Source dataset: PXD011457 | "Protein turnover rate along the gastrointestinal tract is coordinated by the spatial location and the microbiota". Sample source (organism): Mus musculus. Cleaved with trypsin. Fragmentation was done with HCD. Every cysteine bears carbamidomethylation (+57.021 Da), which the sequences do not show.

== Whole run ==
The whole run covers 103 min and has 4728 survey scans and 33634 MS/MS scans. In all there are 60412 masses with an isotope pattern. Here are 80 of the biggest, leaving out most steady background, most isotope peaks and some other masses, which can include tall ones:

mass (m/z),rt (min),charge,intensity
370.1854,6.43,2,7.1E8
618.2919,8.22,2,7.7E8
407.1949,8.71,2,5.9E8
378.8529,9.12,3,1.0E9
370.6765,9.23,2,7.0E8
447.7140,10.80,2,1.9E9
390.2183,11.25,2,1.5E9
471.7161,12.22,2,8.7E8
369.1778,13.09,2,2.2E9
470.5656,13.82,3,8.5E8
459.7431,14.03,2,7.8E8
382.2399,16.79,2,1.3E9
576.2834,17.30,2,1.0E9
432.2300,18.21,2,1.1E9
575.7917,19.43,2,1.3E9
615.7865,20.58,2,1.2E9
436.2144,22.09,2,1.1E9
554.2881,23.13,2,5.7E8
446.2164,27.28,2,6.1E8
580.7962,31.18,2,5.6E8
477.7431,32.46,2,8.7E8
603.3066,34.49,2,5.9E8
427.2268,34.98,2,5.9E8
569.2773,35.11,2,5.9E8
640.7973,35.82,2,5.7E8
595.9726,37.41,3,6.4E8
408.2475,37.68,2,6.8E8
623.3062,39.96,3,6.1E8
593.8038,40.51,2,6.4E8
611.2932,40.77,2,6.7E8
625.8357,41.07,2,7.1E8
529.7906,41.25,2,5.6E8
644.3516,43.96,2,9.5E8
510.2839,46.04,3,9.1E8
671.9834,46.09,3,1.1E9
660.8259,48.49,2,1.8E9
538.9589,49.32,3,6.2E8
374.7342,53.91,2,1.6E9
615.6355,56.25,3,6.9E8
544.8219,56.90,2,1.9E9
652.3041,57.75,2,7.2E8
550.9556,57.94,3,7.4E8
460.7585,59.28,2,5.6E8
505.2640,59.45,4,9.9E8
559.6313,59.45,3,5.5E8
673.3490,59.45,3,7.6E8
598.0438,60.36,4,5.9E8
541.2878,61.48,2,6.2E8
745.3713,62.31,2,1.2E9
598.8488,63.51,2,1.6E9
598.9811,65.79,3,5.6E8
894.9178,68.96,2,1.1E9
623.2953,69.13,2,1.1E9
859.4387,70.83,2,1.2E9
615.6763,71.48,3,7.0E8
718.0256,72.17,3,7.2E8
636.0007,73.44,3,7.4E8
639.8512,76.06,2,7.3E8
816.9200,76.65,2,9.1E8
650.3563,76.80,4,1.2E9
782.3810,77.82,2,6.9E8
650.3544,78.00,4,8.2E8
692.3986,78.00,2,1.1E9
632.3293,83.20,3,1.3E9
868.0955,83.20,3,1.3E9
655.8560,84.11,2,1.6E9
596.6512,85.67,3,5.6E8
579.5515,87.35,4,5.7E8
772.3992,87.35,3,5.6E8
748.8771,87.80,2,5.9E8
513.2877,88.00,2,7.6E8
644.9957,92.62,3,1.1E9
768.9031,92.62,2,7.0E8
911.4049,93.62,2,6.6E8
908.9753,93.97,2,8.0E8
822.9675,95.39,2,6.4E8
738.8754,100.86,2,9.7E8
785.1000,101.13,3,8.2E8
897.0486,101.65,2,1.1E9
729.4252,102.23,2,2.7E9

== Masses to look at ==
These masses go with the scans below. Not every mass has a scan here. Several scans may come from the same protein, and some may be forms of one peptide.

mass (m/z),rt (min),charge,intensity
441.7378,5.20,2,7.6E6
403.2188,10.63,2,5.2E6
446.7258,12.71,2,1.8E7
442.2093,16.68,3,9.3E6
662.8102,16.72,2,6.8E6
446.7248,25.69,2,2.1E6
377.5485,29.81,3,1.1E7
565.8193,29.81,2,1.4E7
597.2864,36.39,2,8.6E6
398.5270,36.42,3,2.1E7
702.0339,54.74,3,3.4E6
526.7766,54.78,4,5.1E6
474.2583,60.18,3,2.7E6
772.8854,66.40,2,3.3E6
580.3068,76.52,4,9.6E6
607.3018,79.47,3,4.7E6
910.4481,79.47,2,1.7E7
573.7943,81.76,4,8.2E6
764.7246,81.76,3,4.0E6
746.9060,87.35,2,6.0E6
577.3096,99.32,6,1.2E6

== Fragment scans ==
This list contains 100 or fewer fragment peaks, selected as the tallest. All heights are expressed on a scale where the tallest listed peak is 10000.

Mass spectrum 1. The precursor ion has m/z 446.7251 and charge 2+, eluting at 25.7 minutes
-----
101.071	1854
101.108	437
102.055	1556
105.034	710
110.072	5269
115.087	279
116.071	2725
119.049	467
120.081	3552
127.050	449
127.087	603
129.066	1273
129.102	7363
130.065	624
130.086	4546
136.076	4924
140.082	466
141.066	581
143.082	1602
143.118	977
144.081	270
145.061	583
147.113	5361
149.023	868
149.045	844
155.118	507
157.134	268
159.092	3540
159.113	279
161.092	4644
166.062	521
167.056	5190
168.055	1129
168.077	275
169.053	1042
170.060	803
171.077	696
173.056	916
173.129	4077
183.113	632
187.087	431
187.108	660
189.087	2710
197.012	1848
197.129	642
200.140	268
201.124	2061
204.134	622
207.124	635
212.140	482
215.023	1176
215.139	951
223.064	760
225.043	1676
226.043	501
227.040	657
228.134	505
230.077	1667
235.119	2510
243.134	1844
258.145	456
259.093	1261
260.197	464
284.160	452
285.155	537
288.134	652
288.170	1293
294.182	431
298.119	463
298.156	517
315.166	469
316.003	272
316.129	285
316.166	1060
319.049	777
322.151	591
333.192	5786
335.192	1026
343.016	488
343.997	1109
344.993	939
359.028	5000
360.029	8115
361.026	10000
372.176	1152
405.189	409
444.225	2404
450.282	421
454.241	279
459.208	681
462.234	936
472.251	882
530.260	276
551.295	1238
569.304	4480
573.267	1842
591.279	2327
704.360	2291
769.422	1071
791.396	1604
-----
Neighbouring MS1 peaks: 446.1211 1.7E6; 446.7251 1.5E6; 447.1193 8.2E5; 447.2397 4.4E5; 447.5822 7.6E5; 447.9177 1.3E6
First choice: TSLEEWK - 99%
Assigned peaks: {"immonium K": 101.108, "immonium E": 102.055, "y1-H2O": 129.102, "y1-NH3": 130.086, "y1": 147.113, "immonium W": 159.092, "a2": 161.092, "b2-H2O": 171.077, "b2": 189.087, "b3-H2O": 284.160, "y2-NH3": 316.166, "y2": 333.192, "LEE internal": 372.176, "y3-H2O": 444.225, "SLEE internal": 459.208, "y3": 462.234, "y4-H2O": 573.267, "y4": 591.279, "y5": 704.360, "y6": 791.396}

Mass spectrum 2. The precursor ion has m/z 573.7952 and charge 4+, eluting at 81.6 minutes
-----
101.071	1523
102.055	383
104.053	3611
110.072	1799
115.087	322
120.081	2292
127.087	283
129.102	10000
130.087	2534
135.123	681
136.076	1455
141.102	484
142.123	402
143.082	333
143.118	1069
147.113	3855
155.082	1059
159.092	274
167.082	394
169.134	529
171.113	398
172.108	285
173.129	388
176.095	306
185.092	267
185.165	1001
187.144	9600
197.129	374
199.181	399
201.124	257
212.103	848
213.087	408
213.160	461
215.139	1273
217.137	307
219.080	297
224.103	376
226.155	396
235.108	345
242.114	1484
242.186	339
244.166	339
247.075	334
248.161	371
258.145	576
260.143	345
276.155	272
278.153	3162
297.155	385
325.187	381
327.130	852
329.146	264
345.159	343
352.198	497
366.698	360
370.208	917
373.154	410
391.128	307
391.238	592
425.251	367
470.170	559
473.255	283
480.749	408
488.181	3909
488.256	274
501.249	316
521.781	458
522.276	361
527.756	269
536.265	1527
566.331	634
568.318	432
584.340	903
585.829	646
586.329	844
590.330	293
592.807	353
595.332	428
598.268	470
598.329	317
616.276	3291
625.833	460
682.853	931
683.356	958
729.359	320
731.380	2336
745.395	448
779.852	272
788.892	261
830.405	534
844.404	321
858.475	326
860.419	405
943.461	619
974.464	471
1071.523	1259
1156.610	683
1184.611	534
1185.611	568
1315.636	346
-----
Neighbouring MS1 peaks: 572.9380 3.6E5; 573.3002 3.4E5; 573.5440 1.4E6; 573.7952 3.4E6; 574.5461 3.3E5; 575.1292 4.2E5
First choice: TLKPGSMDPNDFLREAQIMK with an M+1 precursor - 99%
Assigned peaks: {"immonium Q": 101.071, "immonium E": 102.055, "immonium M": 104.053, "immonium F": 120.081, "y1-H2O": 129.102, "y1-NH3": 130.087, "y1": 147.113, "a2": 187.144, "b2-H2O": 197.129, "b2": 215.139, "PGS-H2O internal": 224.103, "PGS internal": 242.114, "y2-H2O": 260.143, "y2": 278.153, "DPN internal": 327.130, "EAQ internal": 329.146, "KPGS internal": 370.208, "PGSM internal": 373.154, "GSMD internal": 391.128, "y3": 391.238, "PGSMD internal": 488.181, "b6-H2O": 566.331, "y9(2+)": 568.318, "b6": 584.340, "y5": 590.330, "y10(2+)": 625.833, "y11(2+)": 682.853, "y11(2+) iso1": 683.356, "y12(2+)": 731.380, "y13(2+)": 788.892, "b8": 830.405}

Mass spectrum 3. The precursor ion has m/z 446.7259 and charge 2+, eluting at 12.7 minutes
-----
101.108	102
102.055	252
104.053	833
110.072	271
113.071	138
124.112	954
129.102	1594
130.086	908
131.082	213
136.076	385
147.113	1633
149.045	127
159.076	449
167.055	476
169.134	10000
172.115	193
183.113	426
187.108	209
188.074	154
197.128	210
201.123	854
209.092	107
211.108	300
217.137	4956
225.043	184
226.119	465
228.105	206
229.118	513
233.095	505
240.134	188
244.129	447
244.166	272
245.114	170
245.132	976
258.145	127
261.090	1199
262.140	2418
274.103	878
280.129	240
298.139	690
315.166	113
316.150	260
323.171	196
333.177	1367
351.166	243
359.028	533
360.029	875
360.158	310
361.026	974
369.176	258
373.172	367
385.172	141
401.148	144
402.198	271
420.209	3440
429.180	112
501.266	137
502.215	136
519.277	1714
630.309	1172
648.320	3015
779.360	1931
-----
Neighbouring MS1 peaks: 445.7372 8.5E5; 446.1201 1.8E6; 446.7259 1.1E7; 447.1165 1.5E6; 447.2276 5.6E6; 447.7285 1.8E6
First choice: LMEVSADK - 99%
Assigned peaks: {"immonium K": 101.108, "immonium E": 102.055, "immonium M": 104.053, "y1-H2O": 129.102, "y1-NH3": 130.086, "SA-CO internal": 131.082, "y1": 147.113, "SA internal": 159.076, "VS internal": 187.108, "EV-CO internal": 201.123, "EV-H2O internal": 211.108, "a2": 217.137, "EV internal": 229.118, "ME-CO internal": 233.095, "VSA-H2O internal": 240.134, "y2-H2O": 244.129, "y2-NH3": 245.114, "b2": 245.132, "VSA internal": 258.145, "ME internal": 261.090, "y2": 262.140, "SAD internal": 274.103, "y3-H2O": 315.166, "y3-NH3": 316.150, "y3": 333.177, "MEV internal": 360.158, "VSAD internal": 373.172, "y4-H2O": 402.198, "y4": 420.209, "y5-H2O": 501.266, "y5": 519.277, "y6-H2O": 630.309, "y6": 648.320, "y7": 779.360}

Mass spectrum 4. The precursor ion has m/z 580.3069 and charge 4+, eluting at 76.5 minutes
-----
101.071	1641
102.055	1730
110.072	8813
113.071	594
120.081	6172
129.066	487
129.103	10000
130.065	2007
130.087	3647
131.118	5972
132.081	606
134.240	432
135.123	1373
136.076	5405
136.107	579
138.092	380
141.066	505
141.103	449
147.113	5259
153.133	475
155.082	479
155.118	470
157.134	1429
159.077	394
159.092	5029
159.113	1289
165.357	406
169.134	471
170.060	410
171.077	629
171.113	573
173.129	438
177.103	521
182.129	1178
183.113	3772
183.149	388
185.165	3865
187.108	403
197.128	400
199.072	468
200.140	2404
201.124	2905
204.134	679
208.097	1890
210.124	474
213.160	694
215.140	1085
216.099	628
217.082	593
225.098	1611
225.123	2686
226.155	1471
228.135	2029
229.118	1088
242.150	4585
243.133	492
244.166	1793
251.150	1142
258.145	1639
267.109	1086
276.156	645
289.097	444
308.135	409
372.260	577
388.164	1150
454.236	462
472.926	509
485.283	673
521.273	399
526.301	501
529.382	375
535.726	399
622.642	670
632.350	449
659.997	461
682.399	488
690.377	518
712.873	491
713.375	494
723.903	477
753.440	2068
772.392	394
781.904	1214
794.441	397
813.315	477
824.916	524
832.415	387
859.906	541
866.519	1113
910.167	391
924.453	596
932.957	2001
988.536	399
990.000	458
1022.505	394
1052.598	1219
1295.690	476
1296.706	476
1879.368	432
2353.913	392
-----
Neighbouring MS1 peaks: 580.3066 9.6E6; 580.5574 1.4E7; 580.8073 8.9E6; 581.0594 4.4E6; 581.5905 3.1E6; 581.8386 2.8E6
First choice: LQVLDTSHEGWWLARHLEK - 99%
Assigned peaks: {"immonium Q": 101.071, "immonium E": 102.055, "immonium H": 110.072, "y1-H2O": 129.103, "y1-NH3": 130.087, "y1": 147.113, "immonium W": 159.092, "b2-NH3": 225.123, "y5(3+)": 228.135, "b2": 242.150, "y2-H2O": 258.145, "y2": 276.156, "y12(3+)": 521.273, "y4": 526.301, "y16(3+)": 659.997, "y5": 682.399, "y11(2+)": 712.873, "y11(2+) iso1": 713.375, "y6": 753.440, "y12-H2O(2+)": 772.392, "y13(2+)": 824.916, "y7": 866.519, "y15-NH3(2+)": 924.453, "y15(2+)": 932.957, "y8": 1052.598, "y10": 1295.690}

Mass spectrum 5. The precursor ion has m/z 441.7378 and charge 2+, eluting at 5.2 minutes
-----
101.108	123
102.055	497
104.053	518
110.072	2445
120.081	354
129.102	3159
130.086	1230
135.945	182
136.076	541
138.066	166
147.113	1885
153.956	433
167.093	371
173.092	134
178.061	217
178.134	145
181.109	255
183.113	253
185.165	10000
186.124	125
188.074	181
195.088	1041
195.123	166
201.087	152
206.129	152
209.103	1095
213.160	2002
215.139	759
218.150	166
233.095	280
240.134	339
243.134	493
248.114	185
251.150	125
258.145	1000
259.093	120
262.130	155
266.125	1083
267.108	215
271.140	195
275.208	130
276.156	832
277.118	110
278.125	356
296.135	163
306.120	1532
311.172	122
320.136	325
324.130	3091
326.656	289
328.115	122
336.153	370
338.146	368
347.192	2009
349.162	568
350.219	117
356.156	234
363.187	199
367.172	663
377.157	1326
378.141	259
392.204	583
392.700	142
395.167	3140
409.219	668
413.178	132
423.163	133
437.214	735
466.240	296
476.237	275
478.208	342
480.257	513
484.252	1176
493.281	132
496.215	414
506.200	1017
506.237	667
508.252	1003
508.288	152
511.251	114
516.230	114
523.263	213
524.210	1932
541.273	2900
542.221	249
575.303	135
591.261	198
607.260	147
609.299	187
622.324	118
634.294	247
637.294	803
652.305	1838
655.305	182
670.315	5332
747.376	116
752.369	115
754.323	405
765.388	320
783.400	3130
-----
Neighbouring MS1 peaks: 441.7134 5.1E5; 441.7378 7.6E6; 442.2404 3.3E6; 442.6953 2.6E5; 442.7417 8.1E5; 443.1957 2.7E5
First choice: VLEGHAEK - 99%
Assigned peaks: {"immonium K": 101.108, "immonium E": 102.055, "immonium H": 110.072, "y1-H2O": 129.102, "y1-NH3": 130.086, "y1": 147.113, "GH-CO internal": 167.093, "AE-CO internal": 173.092, "HA-CO internal": 181.109, "a2": 185.165, "GH internal": 195.088, "AE internal": 201.087, "HA internal": 209.103, "b2": 213.160, "LE-CO internal": 215.139, "LE internal": 243.134, "y2-H2O": 258.145, "GHA internal": 266.125, "y5(2+)": 271.140, "y2": 276.156, "EGH-H2O internal": 306.120, "HAE-H2O internal": 320.136, "EGH internal": 324.130, "y6-H2O(2+)": 326.656, "HAE internal": 338.146, "y3": 347.192, "y7(2+)": 392.204, "EGHA internal": 395.167, "LEGH internal": 437.214, "y4-H2O": 466.240, "y4": 484.252, "y5-H2O": 523.263, "y5": 541.273, "y6-H2O": 652.305, "y6": 670.315, "y7-H2O": 765.388, "y7": 783.400}

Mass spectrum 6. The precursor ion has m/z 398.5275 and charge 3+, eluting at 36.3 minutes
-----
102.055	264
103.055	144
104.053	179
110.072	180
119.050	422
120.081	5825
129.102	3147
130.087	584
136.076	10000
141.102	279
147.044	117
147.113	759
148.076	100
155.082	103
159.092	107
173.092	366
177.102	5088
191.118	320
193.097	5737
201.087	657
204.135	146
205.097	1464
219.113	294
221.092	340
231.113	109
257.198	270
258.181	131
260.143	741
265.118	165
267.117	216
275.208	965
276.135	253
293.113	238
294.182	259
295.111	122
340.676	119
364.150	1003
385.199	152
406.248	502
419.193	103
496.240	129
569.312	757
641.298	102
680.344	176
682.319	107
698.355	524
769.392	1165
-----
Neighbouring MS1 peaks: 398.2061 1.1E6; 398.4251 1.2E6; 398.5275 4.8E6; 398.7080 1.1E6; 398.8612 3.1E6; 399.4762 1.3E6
First choice: GYGFAEYMKK - 99%
Assigned peaks: {"immonium E": 102.055, "immonium M": 104.053, "immonium F": 120.081, "y1-H2O": 129.102, "y1-NH3": 130.087, "immonium Y": 136.076, "y1": 147.113, "AE-CO internal": 173.092, "GF-CO internal": 177.102, "FA-CO internal": 191.118, "a2": 193.097, "AE internal": 201.087, "GF internal": 205.097, "FA internal": 219.113, "b2": 221.092, "y2-H2O": 257.198, "y2-NH3": 258.181, "MK internal": 260.143, "EY-CO internal": 265.118, "YM-CO internal": 267.117, "y2": 275.208, "GFA internal": 276.135, "EY internal": 293.113, "YM internal": 295.111, "y5-H2O(2+)": 340.676, "AEY internal": 364.150, "y6(2+)": 385.199, "y3": 406.248, "y4": 569.312, "y5-H2O": 680.344, "y5": 698.355, "y6": 769.392}

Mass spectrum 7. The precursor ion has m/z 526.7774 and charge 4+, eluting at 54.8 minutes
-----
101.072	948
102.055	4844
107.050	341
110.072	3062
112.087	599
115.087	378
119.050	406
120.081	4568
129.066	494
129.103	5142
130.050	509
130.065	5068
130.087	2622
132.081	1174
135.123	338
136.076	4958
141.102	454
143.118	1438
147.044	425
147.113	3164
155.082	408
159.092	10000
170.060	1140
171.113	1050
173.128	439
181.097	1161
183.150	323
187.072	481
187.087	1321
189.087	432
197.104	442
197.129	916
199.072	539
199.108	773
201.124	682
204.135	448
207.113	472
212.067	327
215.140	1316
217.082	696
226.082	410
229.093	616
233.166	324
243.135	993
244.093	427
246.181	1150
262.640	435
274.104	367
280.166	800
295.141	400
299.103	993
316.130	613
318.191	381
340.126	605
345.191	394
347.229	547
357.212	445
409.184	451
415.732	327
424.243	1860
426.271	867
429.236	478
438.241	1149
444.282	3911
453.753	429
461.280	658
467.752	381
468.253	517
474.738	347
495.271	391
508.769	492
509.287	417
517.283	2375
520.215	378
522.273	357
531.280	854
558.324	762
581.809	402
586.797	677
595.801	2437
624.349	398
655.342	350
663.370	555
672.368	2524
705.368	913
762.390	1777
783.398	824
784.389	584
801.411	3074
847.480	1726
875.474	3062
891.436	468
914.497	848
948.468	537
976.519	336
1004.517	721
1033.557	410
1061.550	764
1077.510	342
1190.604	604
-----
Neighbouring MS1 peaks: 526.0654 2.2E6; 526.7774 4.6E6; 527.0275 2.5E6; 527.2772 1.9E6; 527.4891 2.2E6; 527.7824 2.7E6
First choice: RKGFSEGLWEIENNPTVK - 99%
Assigned peaks: {"immonium E": 102.055, "immonium R-NH3": 112.087, "immonium F": 120.081, "y1-H2O": 129.103, "y1-NH3": 130.087, "GL-CO internal": 143.118, "y1": 147.113, "immonium W": 159.092, "GL internal": 171.113, "TV-CO internal": 173.128, "PT-H2O internal": 181.097, "EG internal": 187.072, "SE-CO internal": 189.087, "SE-H2O internal": 199.072, "PT internal": 199.108, "TV internal": 201.124, "EI-CO internal": 215.140, "SE internal": 217.082, "EN-H2O internal": 226.082, "NN internal": 229.093, "EI internal": 243.135, "EN internal": 244.093, "y2": 246.181, "SEG internal": 274.104, "WE internal": 316.130, "y3": 347.229, "y4-H2O": 426.271, "b8-H2O(2+)": 429.236, "b8(2+)": 438.241, "y4": 444.282, "y9(2+)": 522.273, "b9(2+)": 531.280, "y5": 558.324, "b10-H2O(2+)": 586.797, "b10(2+)": 595.801, "y6-NH3": 655.342, "y6": 672.368, "b6": 705.368, "b7": 762.390, "y7-H2O": 783.398, "y7-NH3": 784.389, "y7": 801.411, "a8": 847.480, "b8": 875.474, "y8": 914.497, "a9": 1033.557, "b9": 1061.550, "b10": 1190.604}

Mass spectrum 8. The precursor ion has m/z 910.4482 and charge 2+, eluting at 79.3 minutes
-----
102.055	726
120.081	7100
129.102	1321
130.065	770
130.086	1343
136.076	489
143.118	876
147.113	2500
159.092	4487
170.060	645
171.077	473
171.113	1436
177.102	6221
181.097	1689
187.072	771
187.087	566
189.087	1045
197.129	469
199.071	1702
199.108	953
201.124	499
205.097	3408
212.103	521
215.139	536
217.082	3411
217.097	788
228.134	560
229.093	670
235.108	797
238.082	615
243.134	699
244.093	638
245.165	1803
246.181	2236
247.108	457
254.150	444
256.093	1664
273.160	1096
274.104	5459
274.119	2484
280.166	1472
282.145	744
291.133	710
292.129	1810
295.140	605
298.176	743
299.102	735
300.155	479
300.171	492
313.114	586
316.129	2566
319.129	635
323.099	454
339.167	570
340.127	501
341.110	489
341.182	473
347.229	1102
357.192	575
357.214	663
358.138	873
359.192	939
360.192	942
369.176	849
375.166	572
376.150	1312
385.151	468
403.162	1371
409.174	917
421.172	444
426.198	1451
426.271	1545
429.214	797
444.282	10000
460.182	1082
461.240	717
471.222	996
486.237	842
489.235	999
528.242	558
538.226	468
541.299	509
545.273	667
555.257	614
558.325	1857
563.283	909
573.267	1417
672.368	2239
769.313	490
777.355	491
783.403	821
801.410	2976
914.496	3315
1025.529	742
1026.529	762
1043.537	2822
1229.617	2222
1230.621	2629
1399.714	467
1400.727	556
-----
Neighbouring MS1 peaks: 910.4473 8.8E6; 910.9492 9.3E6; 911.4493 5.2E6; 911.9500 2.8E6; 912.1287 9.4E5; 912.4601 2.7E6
Relative to scan 7, this peptide measures about 284.20 Da lighter. Recurring here: scan 7's y1, y2, y3, y4, y5, y6, y7 and y8. Moved by the same mass: that scan's b6 to 421.172 (b4 here), b9 to 777.355 (b7 here).
First choice: GFSEGLWEIENNPTVK - 99%
Assigned peaks: {"immonium E": 102.055, "immonium F": 120.081, "y1-H2O": 129.102, "y1-NH3": 130.086, "GL-CO internal": 143.118, "y1": 147.113, "immonium W": 159.092, "GL internal": 171.113, "a2": 177.102, "PT-H2O internal": 181.097, "EG internal": 187.072, "b2-H2O": 187.087, "SE-CO internal": 189.087, "SE-H2O internal": 199.071, "PT internal": 199.108, "TV internal": 201.124, "b2": 205.097, "NP internal": 212.103, "EI-CO internal": 215.139, "SE internal": 217.082, "FS-H2O internal": 217.097, "NN internal": 229.093, "FS internal": 235.108, "EI internal": 243.134, "EN internal": 244.093, "y2": 246.181, "SEG-H2O internal": 256.093, "SEG internal": 274.104, "b3-H2O": 274.119, "PTV-H2O internal": 280.166, "EGL-H2O internal": 282.145, "b3": 292.129, "PTV internal": 298.176, "EGL internal": 300.155, "LW internal": 300.171, "WE internal": 316.129, "ENN-H2O internal": 340.127, "y3": 347.229, "GLW internal": 357.192, "ENN internal": 358.138, "b4-H2O": 403.162, "b4": 421.172, "y4-H2O": 426.271, "LWE internal": 429.214, "y4": 444.282, "b5-H2O": 460.182, "IENN internal": 471.222, "EGLW internal": 486.237, "y5-NH3": 541.299, "y5": 558.325, "b6-H2O": 573.267, "y6": 672.368, "b7": 777.355, "y7-H2O": 783.403, "y7": 801.410, "y8": 914.496, "y9-H2O": 1025.529, "y9-H2O iso1": 1026.529, "y9": 1043.537, "y10": 1229.617, "y10 iso1": 1230.621, "y12": 1399.714, "y12 iso1": 1400.727}

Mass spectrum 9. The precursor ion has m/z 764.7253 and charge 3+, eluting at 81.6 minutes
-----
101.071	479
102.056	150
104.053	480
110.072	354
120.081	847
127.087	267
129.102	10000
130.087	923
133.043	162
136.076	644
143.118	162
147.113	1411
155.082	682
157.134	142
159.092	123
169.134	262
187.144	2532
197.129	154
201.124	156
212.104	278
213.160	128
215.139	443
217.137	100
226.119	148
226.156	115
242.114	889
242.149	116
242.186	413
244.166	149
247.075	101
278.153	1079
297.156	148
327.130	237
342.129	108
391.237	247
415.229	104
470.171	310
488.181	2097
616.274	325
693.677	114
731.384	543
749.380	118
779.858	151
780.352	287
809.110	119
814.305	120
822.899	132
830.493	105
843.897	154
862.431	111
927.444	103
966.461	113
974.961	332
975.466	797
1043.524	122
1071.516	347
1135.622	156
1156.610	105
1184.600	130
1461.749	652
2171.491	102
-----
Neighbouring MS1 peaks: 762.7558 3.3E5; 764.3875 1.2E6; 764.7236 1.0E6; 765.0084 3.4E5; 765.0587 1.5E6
First choice: TLKPGSMDPNDFLREAQIMK with an M+1 precursor - 90%
Assigned peaks: {"immonium Q": 101.071, "immonium E": 102.056, "immonium M": 104.053, "immonium F": 120.081, "y1-H2O": 129.102, "y1-NH3": 130.087, "y1": 147.113, "a2": 187.144, "b2-H2O": 197.129, "b2": 215.139, "PGS internal": 242.114, "y2": 278.153, "DPN internal": 327.130, "y3": 391.237, "PGSMD internal": 488.181, "y12(2+)": 731.384, "y17-NH3(2+)": 966.461, "y17(2+)": 974.961, "y17(2+) iso1": 975.466, "y9": 1135.622, "y12": 1461.749}

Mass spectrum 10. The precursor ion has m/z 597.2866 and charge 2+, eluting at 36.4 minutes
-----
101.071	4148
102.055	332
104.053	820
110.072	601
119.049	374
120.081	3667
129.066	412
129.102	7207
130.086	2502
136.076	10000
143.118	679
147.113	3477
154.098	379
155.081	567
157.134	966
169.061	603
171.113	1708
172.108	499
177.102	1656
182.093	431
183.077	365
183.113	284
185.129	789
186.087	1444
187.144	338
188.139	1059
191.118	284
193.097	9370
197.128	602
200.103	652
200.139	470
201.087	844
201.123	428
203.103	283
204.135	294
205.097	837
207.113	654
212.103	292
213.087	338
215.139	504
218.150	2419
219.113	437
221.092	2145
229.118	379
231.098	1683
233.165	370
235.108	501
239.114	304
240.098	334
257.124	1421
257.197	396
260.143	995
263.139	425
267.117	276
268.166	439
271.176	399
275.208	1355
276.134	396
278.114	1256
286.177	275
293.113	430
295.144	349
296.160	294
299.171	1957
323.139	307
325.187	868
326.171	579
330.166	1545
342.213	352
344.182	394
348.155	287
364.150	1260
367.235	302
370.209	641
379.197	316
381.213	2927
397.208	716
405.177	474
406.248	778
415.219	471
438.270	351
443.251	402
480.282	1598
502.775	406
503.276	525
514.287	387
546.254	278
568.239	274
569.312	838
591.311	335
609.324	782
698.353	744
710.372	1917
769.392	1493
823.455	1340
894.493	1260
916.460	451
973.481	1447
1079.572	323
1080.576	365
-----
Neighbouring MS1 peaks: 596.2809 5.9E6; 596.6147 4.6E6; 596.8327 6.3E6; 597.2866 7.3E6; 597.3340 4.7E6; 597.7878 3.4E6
The same neutral mass as scan 6, in a different charge state and at about the same time. The peaks in common include that scan's b2, y1, y2, y3, y4, y5 and y6.
First choice: GYGFAEYMKK - 99%
Assigned peaks: {"immonium E": 102.055, "immonium M": 104.053, "immonium F": 120.081, "y1-H2O": 129.102, "y1-NH3": 130.086, "immonium Y": 136.076, "y1": 147.113, "a2": 193.097, "b2": 221.092, "y2-H2O": 257.197, "y2": 275.208, "GFA internal": 276.134, "b3": 278.114, "FAE internal": 348.155, "AEY internal": 364.150, "GFAE internal": 405.177, "y3": 406.248, "y4": 569.312, "y5": 698.353, "y6": 769.392, "y7": 916.460, "y8": 973.481}
Further peaks fit a co-eluting peptide: LGQALTEVYAK/2 at m/z 596.83, with b2 171.113, y2 218.150, b3 299.171, b4 370.209, y3 381.213, y4 480.282, y5 609.324, y6 710.372, y7 823.455, y8 894.493, y10 1079.572

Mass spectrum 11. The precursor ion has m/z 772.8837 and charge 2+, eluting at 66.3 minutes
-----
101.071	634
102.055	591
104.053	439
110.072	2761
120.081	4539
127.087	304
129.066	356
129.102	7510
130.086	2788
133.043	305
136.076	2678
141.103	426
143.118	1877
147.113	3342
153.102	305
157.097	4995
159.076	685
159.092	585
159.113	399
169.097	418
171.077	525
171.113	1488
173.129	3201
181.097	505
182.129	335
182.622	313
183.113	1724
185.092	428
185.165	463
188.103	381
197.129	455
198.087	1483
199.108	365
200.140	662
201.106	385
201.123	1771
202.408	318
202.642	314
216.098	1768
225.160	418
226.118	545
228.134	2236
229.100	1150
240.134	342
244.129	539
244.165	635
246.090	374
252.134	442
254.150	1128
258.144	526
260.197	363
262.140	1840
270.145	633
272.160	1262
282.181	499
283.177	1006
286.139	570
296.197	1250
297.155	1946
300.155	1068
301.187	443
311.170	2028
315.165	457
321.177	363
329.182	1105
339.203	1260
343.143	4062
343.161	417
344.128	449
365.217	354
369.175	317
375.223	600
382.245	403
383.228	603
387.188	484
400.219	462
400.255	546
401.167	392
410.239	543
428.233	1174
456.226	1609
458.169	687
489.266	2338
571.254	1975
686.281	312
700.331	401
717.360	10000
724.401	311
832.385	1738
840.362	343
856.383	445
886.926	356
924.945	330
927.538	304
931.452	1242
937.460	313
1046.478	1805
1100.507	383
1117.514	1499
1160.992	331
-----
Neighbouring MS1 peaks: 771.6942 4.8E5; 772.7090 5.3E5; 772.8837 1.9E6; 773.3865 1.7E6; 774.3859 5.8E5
First choice: VGASLADVDPMNIDK - 99%
Assigned peaks: {"GA-CO internal": 101.071, "immonium M": 104.053, "GA internal": 129.066, "a2": 129.102, "y1-NH3": 130.086, "y1": 147.113, "b2": 157.097, "AS internal": 159.076, "SL-CO internal": 173.129, "SL-H2O internal": 183.113, "GAS-H2O internal": 198.087, "a3": 200.140, "PM-CO internal": 201.106, "SL internal": 201.123, "GAS internal": 216.098, "b3": 228.134, "PM internal": 229.100, "y2-H2O": 244.129, "MN internal": 246.090, "ASL-H2O internal": 254.150, "y2": 262.140, "ASL internal": 272.160, "ADV internal": 286.139, "b4-H2O": 297.155, "LAD internal": 300.155, "b4": 315.165, "GASL internal": 329.182, "PMN internal": 343.143, "NID internal": 343.161, "DPM internal": 344.128, "y3": 375.223, "SLAD internal": 387.188, "ADVD internal": 401.167, "b5-H2O": 410.239, "PMNI internal": 456.226, "DPMN internal": 458.169, "y4": 489.266, "PMNID internal": 571.254, "y6-NH3": 700.331, "y6": 717.360, "y7": 832.385, "y8": 931.452, "y9": 1046.478, "y10": 1117.514}

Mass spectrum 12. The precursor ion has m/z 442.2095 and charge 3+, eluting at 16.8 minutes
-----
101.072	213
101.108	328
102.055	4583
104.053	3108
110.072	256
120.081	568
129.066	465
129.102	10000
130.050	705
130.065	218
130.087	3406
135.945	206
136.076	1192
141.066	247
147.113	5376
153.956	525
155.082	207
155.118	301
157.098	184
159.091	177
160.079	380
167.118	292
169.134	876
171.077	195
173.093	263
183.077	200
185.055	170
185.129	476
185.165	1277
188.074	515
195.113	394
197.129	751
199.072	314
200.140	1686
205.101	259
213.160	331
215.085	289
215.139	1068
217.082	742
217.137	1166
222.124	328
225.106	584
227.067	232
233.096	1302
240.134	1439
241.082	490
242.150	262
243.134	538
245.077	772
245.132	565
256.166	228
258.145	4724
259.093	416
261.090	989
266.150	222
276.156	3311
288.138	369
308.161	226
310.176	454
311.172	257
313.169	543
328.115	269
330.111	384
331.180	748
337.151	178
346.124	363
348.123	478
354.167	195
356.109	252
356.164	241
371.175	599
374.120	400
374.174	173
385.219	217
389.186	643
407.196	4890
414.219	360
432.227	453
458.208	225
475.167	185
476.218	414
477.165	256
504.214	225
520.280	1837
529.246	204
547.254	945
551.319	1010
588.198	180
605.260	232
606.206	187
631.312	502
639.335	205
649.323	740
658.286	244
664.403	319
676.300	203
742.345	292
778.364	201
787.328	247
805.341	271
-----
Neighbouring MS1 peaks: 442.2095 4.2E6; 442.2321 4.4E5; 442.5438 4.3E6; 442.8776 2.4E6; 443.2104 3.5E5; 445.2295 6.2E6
First choice: AKMTDEEIMEK - 99%
Assigned peaks: {"immonium K": 101.108, "immonium E": 102.055, "immonium M": 104.053, "y1-H2O": 129.102, "y1-NH3": 130.087, "y1": 147.113, "TD-H2O internal": 199.072, "b2": 200.140, "MT-CO internal": 205.101, "MT-H2O internal": 215.085, "EI-CO internal": 215.139, "TD internal": 217.082, "IM-CO internal": 217.137, "DE-H2O internal": 227.067, "MT internal": 233.096, "EE-H2O internal": 241.082, "EI internal": 243.134, "DE internal": 245.077, "IM internal": 245.132, "y2-H2O": 258.145, "EE internal": 259.093, "ME internal": 261.090, "y2": 276.156, "b3-H2O": 313.169, "TDE-H2O internal": 328.115, "MTD-H2O internal": 330.111, "b3": 331.180, "TDE internal": 346.124, "MTD internal": 348.123, "DEE-H2O internal": 356.109, "EIM-H2O internal": 356.164, "DEE internal": 374.120, "EIM internal": 374.174, "y3-H2O": 389.186, "y3": 407.196, "b4-H2O": 414.219, "b4": 432.227, "TDEE internal": 475.167, "KMTD internal": 476.218, "MTDE internal": 477.165, "y4": 520.280, "b5-H2O": 529.246, "b5": 547.254, "y5-H2O": 631.312, "y5": 649.323, "b6-H2O": 658.286, "b6": 676.300, "y6": 778.364, "b7-H2O": 787.328, "b7": 805.341}

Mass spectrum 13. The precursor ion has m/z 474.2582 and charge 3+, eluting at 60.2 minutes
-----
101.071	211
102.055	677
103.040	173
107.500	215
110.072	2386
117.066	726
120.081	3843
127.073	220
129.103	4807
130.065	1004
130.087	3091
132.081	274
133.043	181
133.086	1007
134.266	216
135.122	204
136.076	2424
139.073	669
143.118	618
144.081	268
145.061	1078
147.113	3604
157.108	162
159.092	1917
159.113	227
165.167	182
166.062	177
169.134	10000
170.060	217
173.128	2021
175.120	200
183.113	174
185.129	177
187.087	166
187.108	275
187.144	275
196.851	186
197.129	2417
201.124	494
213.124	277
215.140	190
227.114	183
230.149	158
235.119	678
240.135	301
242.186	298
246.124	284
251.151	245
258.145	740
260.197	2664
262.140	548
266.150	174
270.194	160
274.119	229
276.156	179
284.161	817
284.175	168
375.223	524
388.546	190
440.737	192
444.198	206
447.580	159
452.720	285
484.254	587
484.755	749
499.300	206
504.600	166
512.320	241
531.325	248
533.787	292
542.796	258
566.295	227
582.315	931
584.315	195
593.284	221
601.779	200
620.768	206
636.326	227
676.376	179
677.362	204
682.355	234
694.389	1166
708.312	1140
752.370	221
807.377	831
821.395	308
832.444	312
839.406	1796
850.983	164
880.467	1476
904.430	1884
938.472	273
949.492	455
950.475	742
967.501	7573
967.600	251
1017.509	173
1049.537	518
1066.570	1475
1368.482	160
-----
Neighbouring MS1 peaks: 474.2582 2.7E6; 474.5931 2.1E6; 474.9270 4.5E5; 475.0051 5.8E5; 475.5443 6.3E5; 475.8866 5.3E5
First choice: SGIPVSWYRDLK - 99%
Assigned peaks: {"a2": 117.066, "y1-H2O": 129.103, "y1-NH3": 130.087, "immonium Y": 136.076, "b2": 145.061, "y1": 147.113, "immonium W": 159.092, "a3": 230.149, "b3-H2O": 240.135, "y2-H2O": 242.186, "b3": 258.145, "y2": 260.197, "PVS-H2O internal": 266.150, "PVS internal": 284.161, "y3": 375.223, "y9(3+)": 388.546, "y6(2+)": 440.737, "y7(2+)": 484.254, "y4": 531.325, "y8(2+)": 533.787, "y9(2+)": 582.315, "SWYR internal": 593.284, "y5-H2O": 676.376, "y5-NH3": 677.362, "y5": 694.389, "y6": 880.467, "y7-H2O": 949.492, "y7-NH3": 950.475, "y7": 967.501, "y8-NH3": 1049.537, "y8": 1066.570}

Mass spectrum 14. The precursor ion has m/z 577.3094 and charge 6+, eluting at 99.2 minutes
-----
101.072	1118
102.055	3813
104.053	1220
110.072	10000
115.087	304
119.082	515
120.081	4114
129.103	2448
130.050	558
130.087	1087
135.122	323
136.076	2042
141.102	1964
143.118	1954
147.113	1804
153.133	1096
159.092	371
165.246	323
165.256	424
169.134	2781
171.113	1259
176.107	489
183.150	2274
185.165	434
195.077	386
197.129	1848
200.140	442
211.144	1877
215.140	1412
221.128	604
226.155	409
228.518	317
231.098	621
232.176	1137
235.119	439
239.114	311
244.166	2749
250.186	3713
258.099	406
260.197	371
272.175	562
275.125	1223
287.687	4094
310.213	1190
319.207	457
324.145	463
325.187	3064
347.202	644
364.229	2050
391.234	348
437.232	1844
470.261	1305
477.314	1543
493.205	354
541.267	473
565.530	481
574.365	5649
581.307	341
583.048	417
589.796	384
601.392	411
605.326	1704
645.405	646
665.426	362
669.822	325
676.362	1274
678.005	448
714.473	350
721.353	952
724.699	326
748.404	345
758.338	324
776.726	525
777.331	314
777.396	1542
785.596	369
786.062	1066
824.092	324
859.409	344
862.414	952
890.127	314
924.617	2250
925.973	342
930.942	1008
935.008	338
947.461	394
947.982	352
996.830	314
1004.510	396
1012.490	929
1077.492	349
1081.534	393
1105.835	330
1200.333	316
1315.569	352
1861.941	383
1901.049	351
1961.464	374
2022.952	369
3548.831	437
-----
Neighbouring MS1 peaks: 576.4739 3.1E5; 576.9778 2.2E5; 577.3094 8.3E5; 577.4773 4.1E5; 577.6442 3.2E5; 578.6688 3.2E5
First choice: no reliable match

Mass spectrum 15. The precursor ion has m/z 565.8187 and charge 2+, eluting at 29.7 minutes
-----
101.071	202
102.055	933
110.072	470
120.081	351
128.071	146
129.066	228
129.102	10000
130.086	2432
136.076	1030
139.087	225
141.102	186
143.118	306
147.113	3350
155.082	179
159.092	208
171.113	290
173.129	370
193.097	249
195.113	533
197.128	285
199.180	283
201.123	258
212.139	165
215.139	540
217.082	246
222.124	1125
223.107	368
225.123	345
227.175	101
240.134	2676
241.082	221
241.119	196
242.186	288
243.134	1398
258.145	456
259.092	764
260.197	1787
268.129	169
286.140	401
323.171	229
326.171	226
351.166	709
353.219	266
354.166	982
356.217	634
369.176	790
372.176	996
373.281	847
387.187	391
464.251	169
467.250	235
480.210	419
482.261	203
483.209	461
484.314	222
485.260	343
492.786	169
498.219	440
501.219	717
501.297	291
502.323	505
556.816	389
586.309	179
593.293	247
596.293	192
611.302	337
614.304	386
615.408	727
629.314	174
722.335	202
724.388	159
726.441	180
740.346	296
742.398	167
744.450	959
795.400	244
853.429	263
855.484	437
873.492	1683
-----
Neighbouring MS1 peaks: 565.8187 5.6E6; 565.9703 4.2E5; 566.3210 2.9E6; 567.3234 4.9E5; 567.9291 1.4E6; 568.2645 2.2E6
First choice: EKEELELLK - 99%
Assigned peaks: {"a1": 102.055, "y1-H2O": 129.102, "y1-NH3": 130.086, "y1": 147.113, "LL-CO internal": 199.180, "EL-CO internal": 215.139, "EL-H2O internal": 225.123, "LL internal": 227.175, "b2-H2O": 240.134, "EE-H2O internal": 241.082, "b2-NH3": 241.119, "y2-H2O": 242.186, "EL internal": 243.134, "b2": 258.145, "EE internal": 259.092, "y2": 260.197, "EEL-H2O internal": 354.166, "LEL internal": 356.217, "b3-H2O": 369.176, "EEL internal": 372.176, "y3": 373.281, "b3": 387.187, "y4-H2O": 484.314, "ELEL internal": 485.260, "y8-NH3(2+)": 492.786, "b4-H2O": 498.219, "EELE internal": 501.219, "y8(2+)": 501.297, "y4": 502.323, "parent-H2O(2+)": 556.816, "b5-H2O": 611.302, "y5": 615.408, "b5": 629.314, "y6-H2O": 726.441, "b6-H2O": 740.346, "y6": 744.450, "b7-H2O": 853.429, "y7-H2O": 855.484, "y7": 873.492}

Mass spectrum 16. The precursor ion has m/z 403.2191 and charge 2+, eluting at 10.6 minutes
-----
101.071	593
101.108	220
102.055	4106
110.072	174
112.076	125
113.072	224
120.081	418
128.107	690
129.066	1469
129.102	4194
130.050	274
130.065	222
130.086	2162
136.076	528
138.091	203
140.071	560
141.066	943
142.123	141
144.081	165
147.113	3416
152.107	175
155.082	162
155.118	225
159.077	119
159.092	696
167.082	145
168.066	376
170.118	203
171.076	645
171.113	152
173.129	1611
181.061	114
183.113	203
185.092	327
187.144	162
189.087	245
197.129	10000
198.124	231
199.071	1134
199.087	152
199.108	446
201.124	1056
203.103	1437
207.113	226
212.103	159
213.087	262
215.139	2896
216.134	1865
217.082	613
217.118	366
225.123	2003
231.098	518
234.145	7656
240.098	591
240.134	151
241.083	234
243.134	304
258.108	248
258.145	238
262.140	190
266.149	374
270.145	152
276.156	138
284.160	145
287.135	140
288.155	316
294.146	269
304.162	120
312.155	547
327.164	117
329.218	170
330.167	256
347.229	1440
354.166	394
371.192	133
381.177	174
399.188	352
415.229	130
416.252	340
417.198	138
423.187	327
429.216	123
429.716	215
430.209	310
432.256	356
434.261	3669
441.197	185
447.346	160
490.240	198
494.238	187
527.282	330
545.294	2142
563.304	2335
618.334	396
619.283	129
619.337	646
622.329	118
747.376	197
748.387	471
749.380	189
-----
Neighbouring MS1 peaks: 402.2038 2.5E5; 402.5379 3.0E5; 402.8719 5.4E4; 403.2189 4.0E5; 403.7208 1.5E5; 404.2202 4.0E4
First choice: ELESLSK - 99%
Assigned peaks: {"immonium K": 101.108, "a1": 102.055, "y1-H2O": 129.102, "y1-NH3": 130.086, "y1": 147.113, "ES-CO internal": 189.087, "ES-H2O internal": 199.071, "a2": 215.139, "y2-H2O": 216.134, "ES internal": 217.082, "y2-NH3": 217.118, "b2-H2O": 225.123, "y2": 234.145, "b2": 243.134, "SLS-H2O internal": 270.145, "SLS internal": 288.155, "y3-H2O": 329.218, "y3": 347.229, "b3-H2O": 354.166, "y4-H2O": 416.252, "ESLS internal": 417.198, "y4": 434.261, "b4-H2O": 441.197, "y5-H2O": 545.294, "y5": 563.304}
Further peaks fit a co-eluting peptide: VTEQEWREK/3 at m/z 402.20, with b2 201.124, y2 276.156, b3 330.167, y3 432.256, y4 618.334, y5 747.376

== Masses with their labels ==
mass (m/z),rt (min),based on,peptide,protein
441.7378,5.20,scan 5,VLEGHAEK,Ssb
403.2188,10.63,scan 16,ELESLSK,Ube2l6
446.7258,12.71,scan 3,LMEVSADK,Ssb
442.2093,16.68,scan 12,AKMTDEEIMEK,Pak2
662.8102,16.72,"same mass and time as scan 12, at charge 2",AKMTDEEIMEK,Pak2
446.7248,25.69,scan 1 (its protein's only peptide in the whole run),TSLEEWK,Tcaf2 (rests on one peptide)
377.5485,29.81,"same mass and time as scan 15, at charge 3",EKEELELLK,Letm1
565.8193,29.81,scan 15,EKEELELLK,Letm1
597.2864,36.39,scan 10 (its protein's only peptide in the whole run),GYGFAEYMKK,Raver1 (rests on one peptide)
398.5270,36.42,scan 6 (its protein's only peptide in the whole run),GYGFAEYMKK,Raver1 (rests on one peptide)
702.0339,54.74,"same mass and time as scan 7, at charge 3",RKGFSEGLWEIENNPTVK,Hdgf
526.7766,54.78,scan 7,RKGFSEGLWEIENNPTVK,Hdgf
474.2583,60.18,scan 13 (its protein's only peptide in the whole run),SGIPVSWYRDLK,Ndufaf7 (rests on one peptide)
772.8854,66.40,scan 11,VGASLADVDPMNIDK,Atad2b
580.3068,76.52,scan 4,LQVLDTSHEGWWLARHLEK,Frk
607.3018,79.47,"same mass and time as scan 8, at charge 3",GFSEGLWEIENNPTVK,Hdgf
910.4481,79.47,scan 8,GFSEGLWEIENNPTVK,Hdgf
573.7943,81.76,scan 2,TLKPGSMDPNDFLREAQIMK with an M+1 precursor,Frk
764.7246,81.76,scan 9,TLKPGSMDPNDFLREAQIMK with an M+1 precursor,Frk
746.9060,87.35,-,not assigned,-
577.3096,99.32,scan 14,not assigned,-

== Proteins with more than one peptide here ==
- Scans 2, 4 and 9: 2 peptides of Tyrosine-protein kinase FRK (Frk, Q922K9). These scans cover residues 76-94 and 270-289 of its 512 residues.
- Scans 3 and 5: 2 peptides of Lupus La protein homolog (Ssb, P32067). These scans cover residues 79-86 and 304-311 of its 415 residues.
- Scans 7 and 8: 2 peptides of Hepatoma-derived growth factor (Hdgf, P51859). These scans cover residues 79-96 of its 237 residues.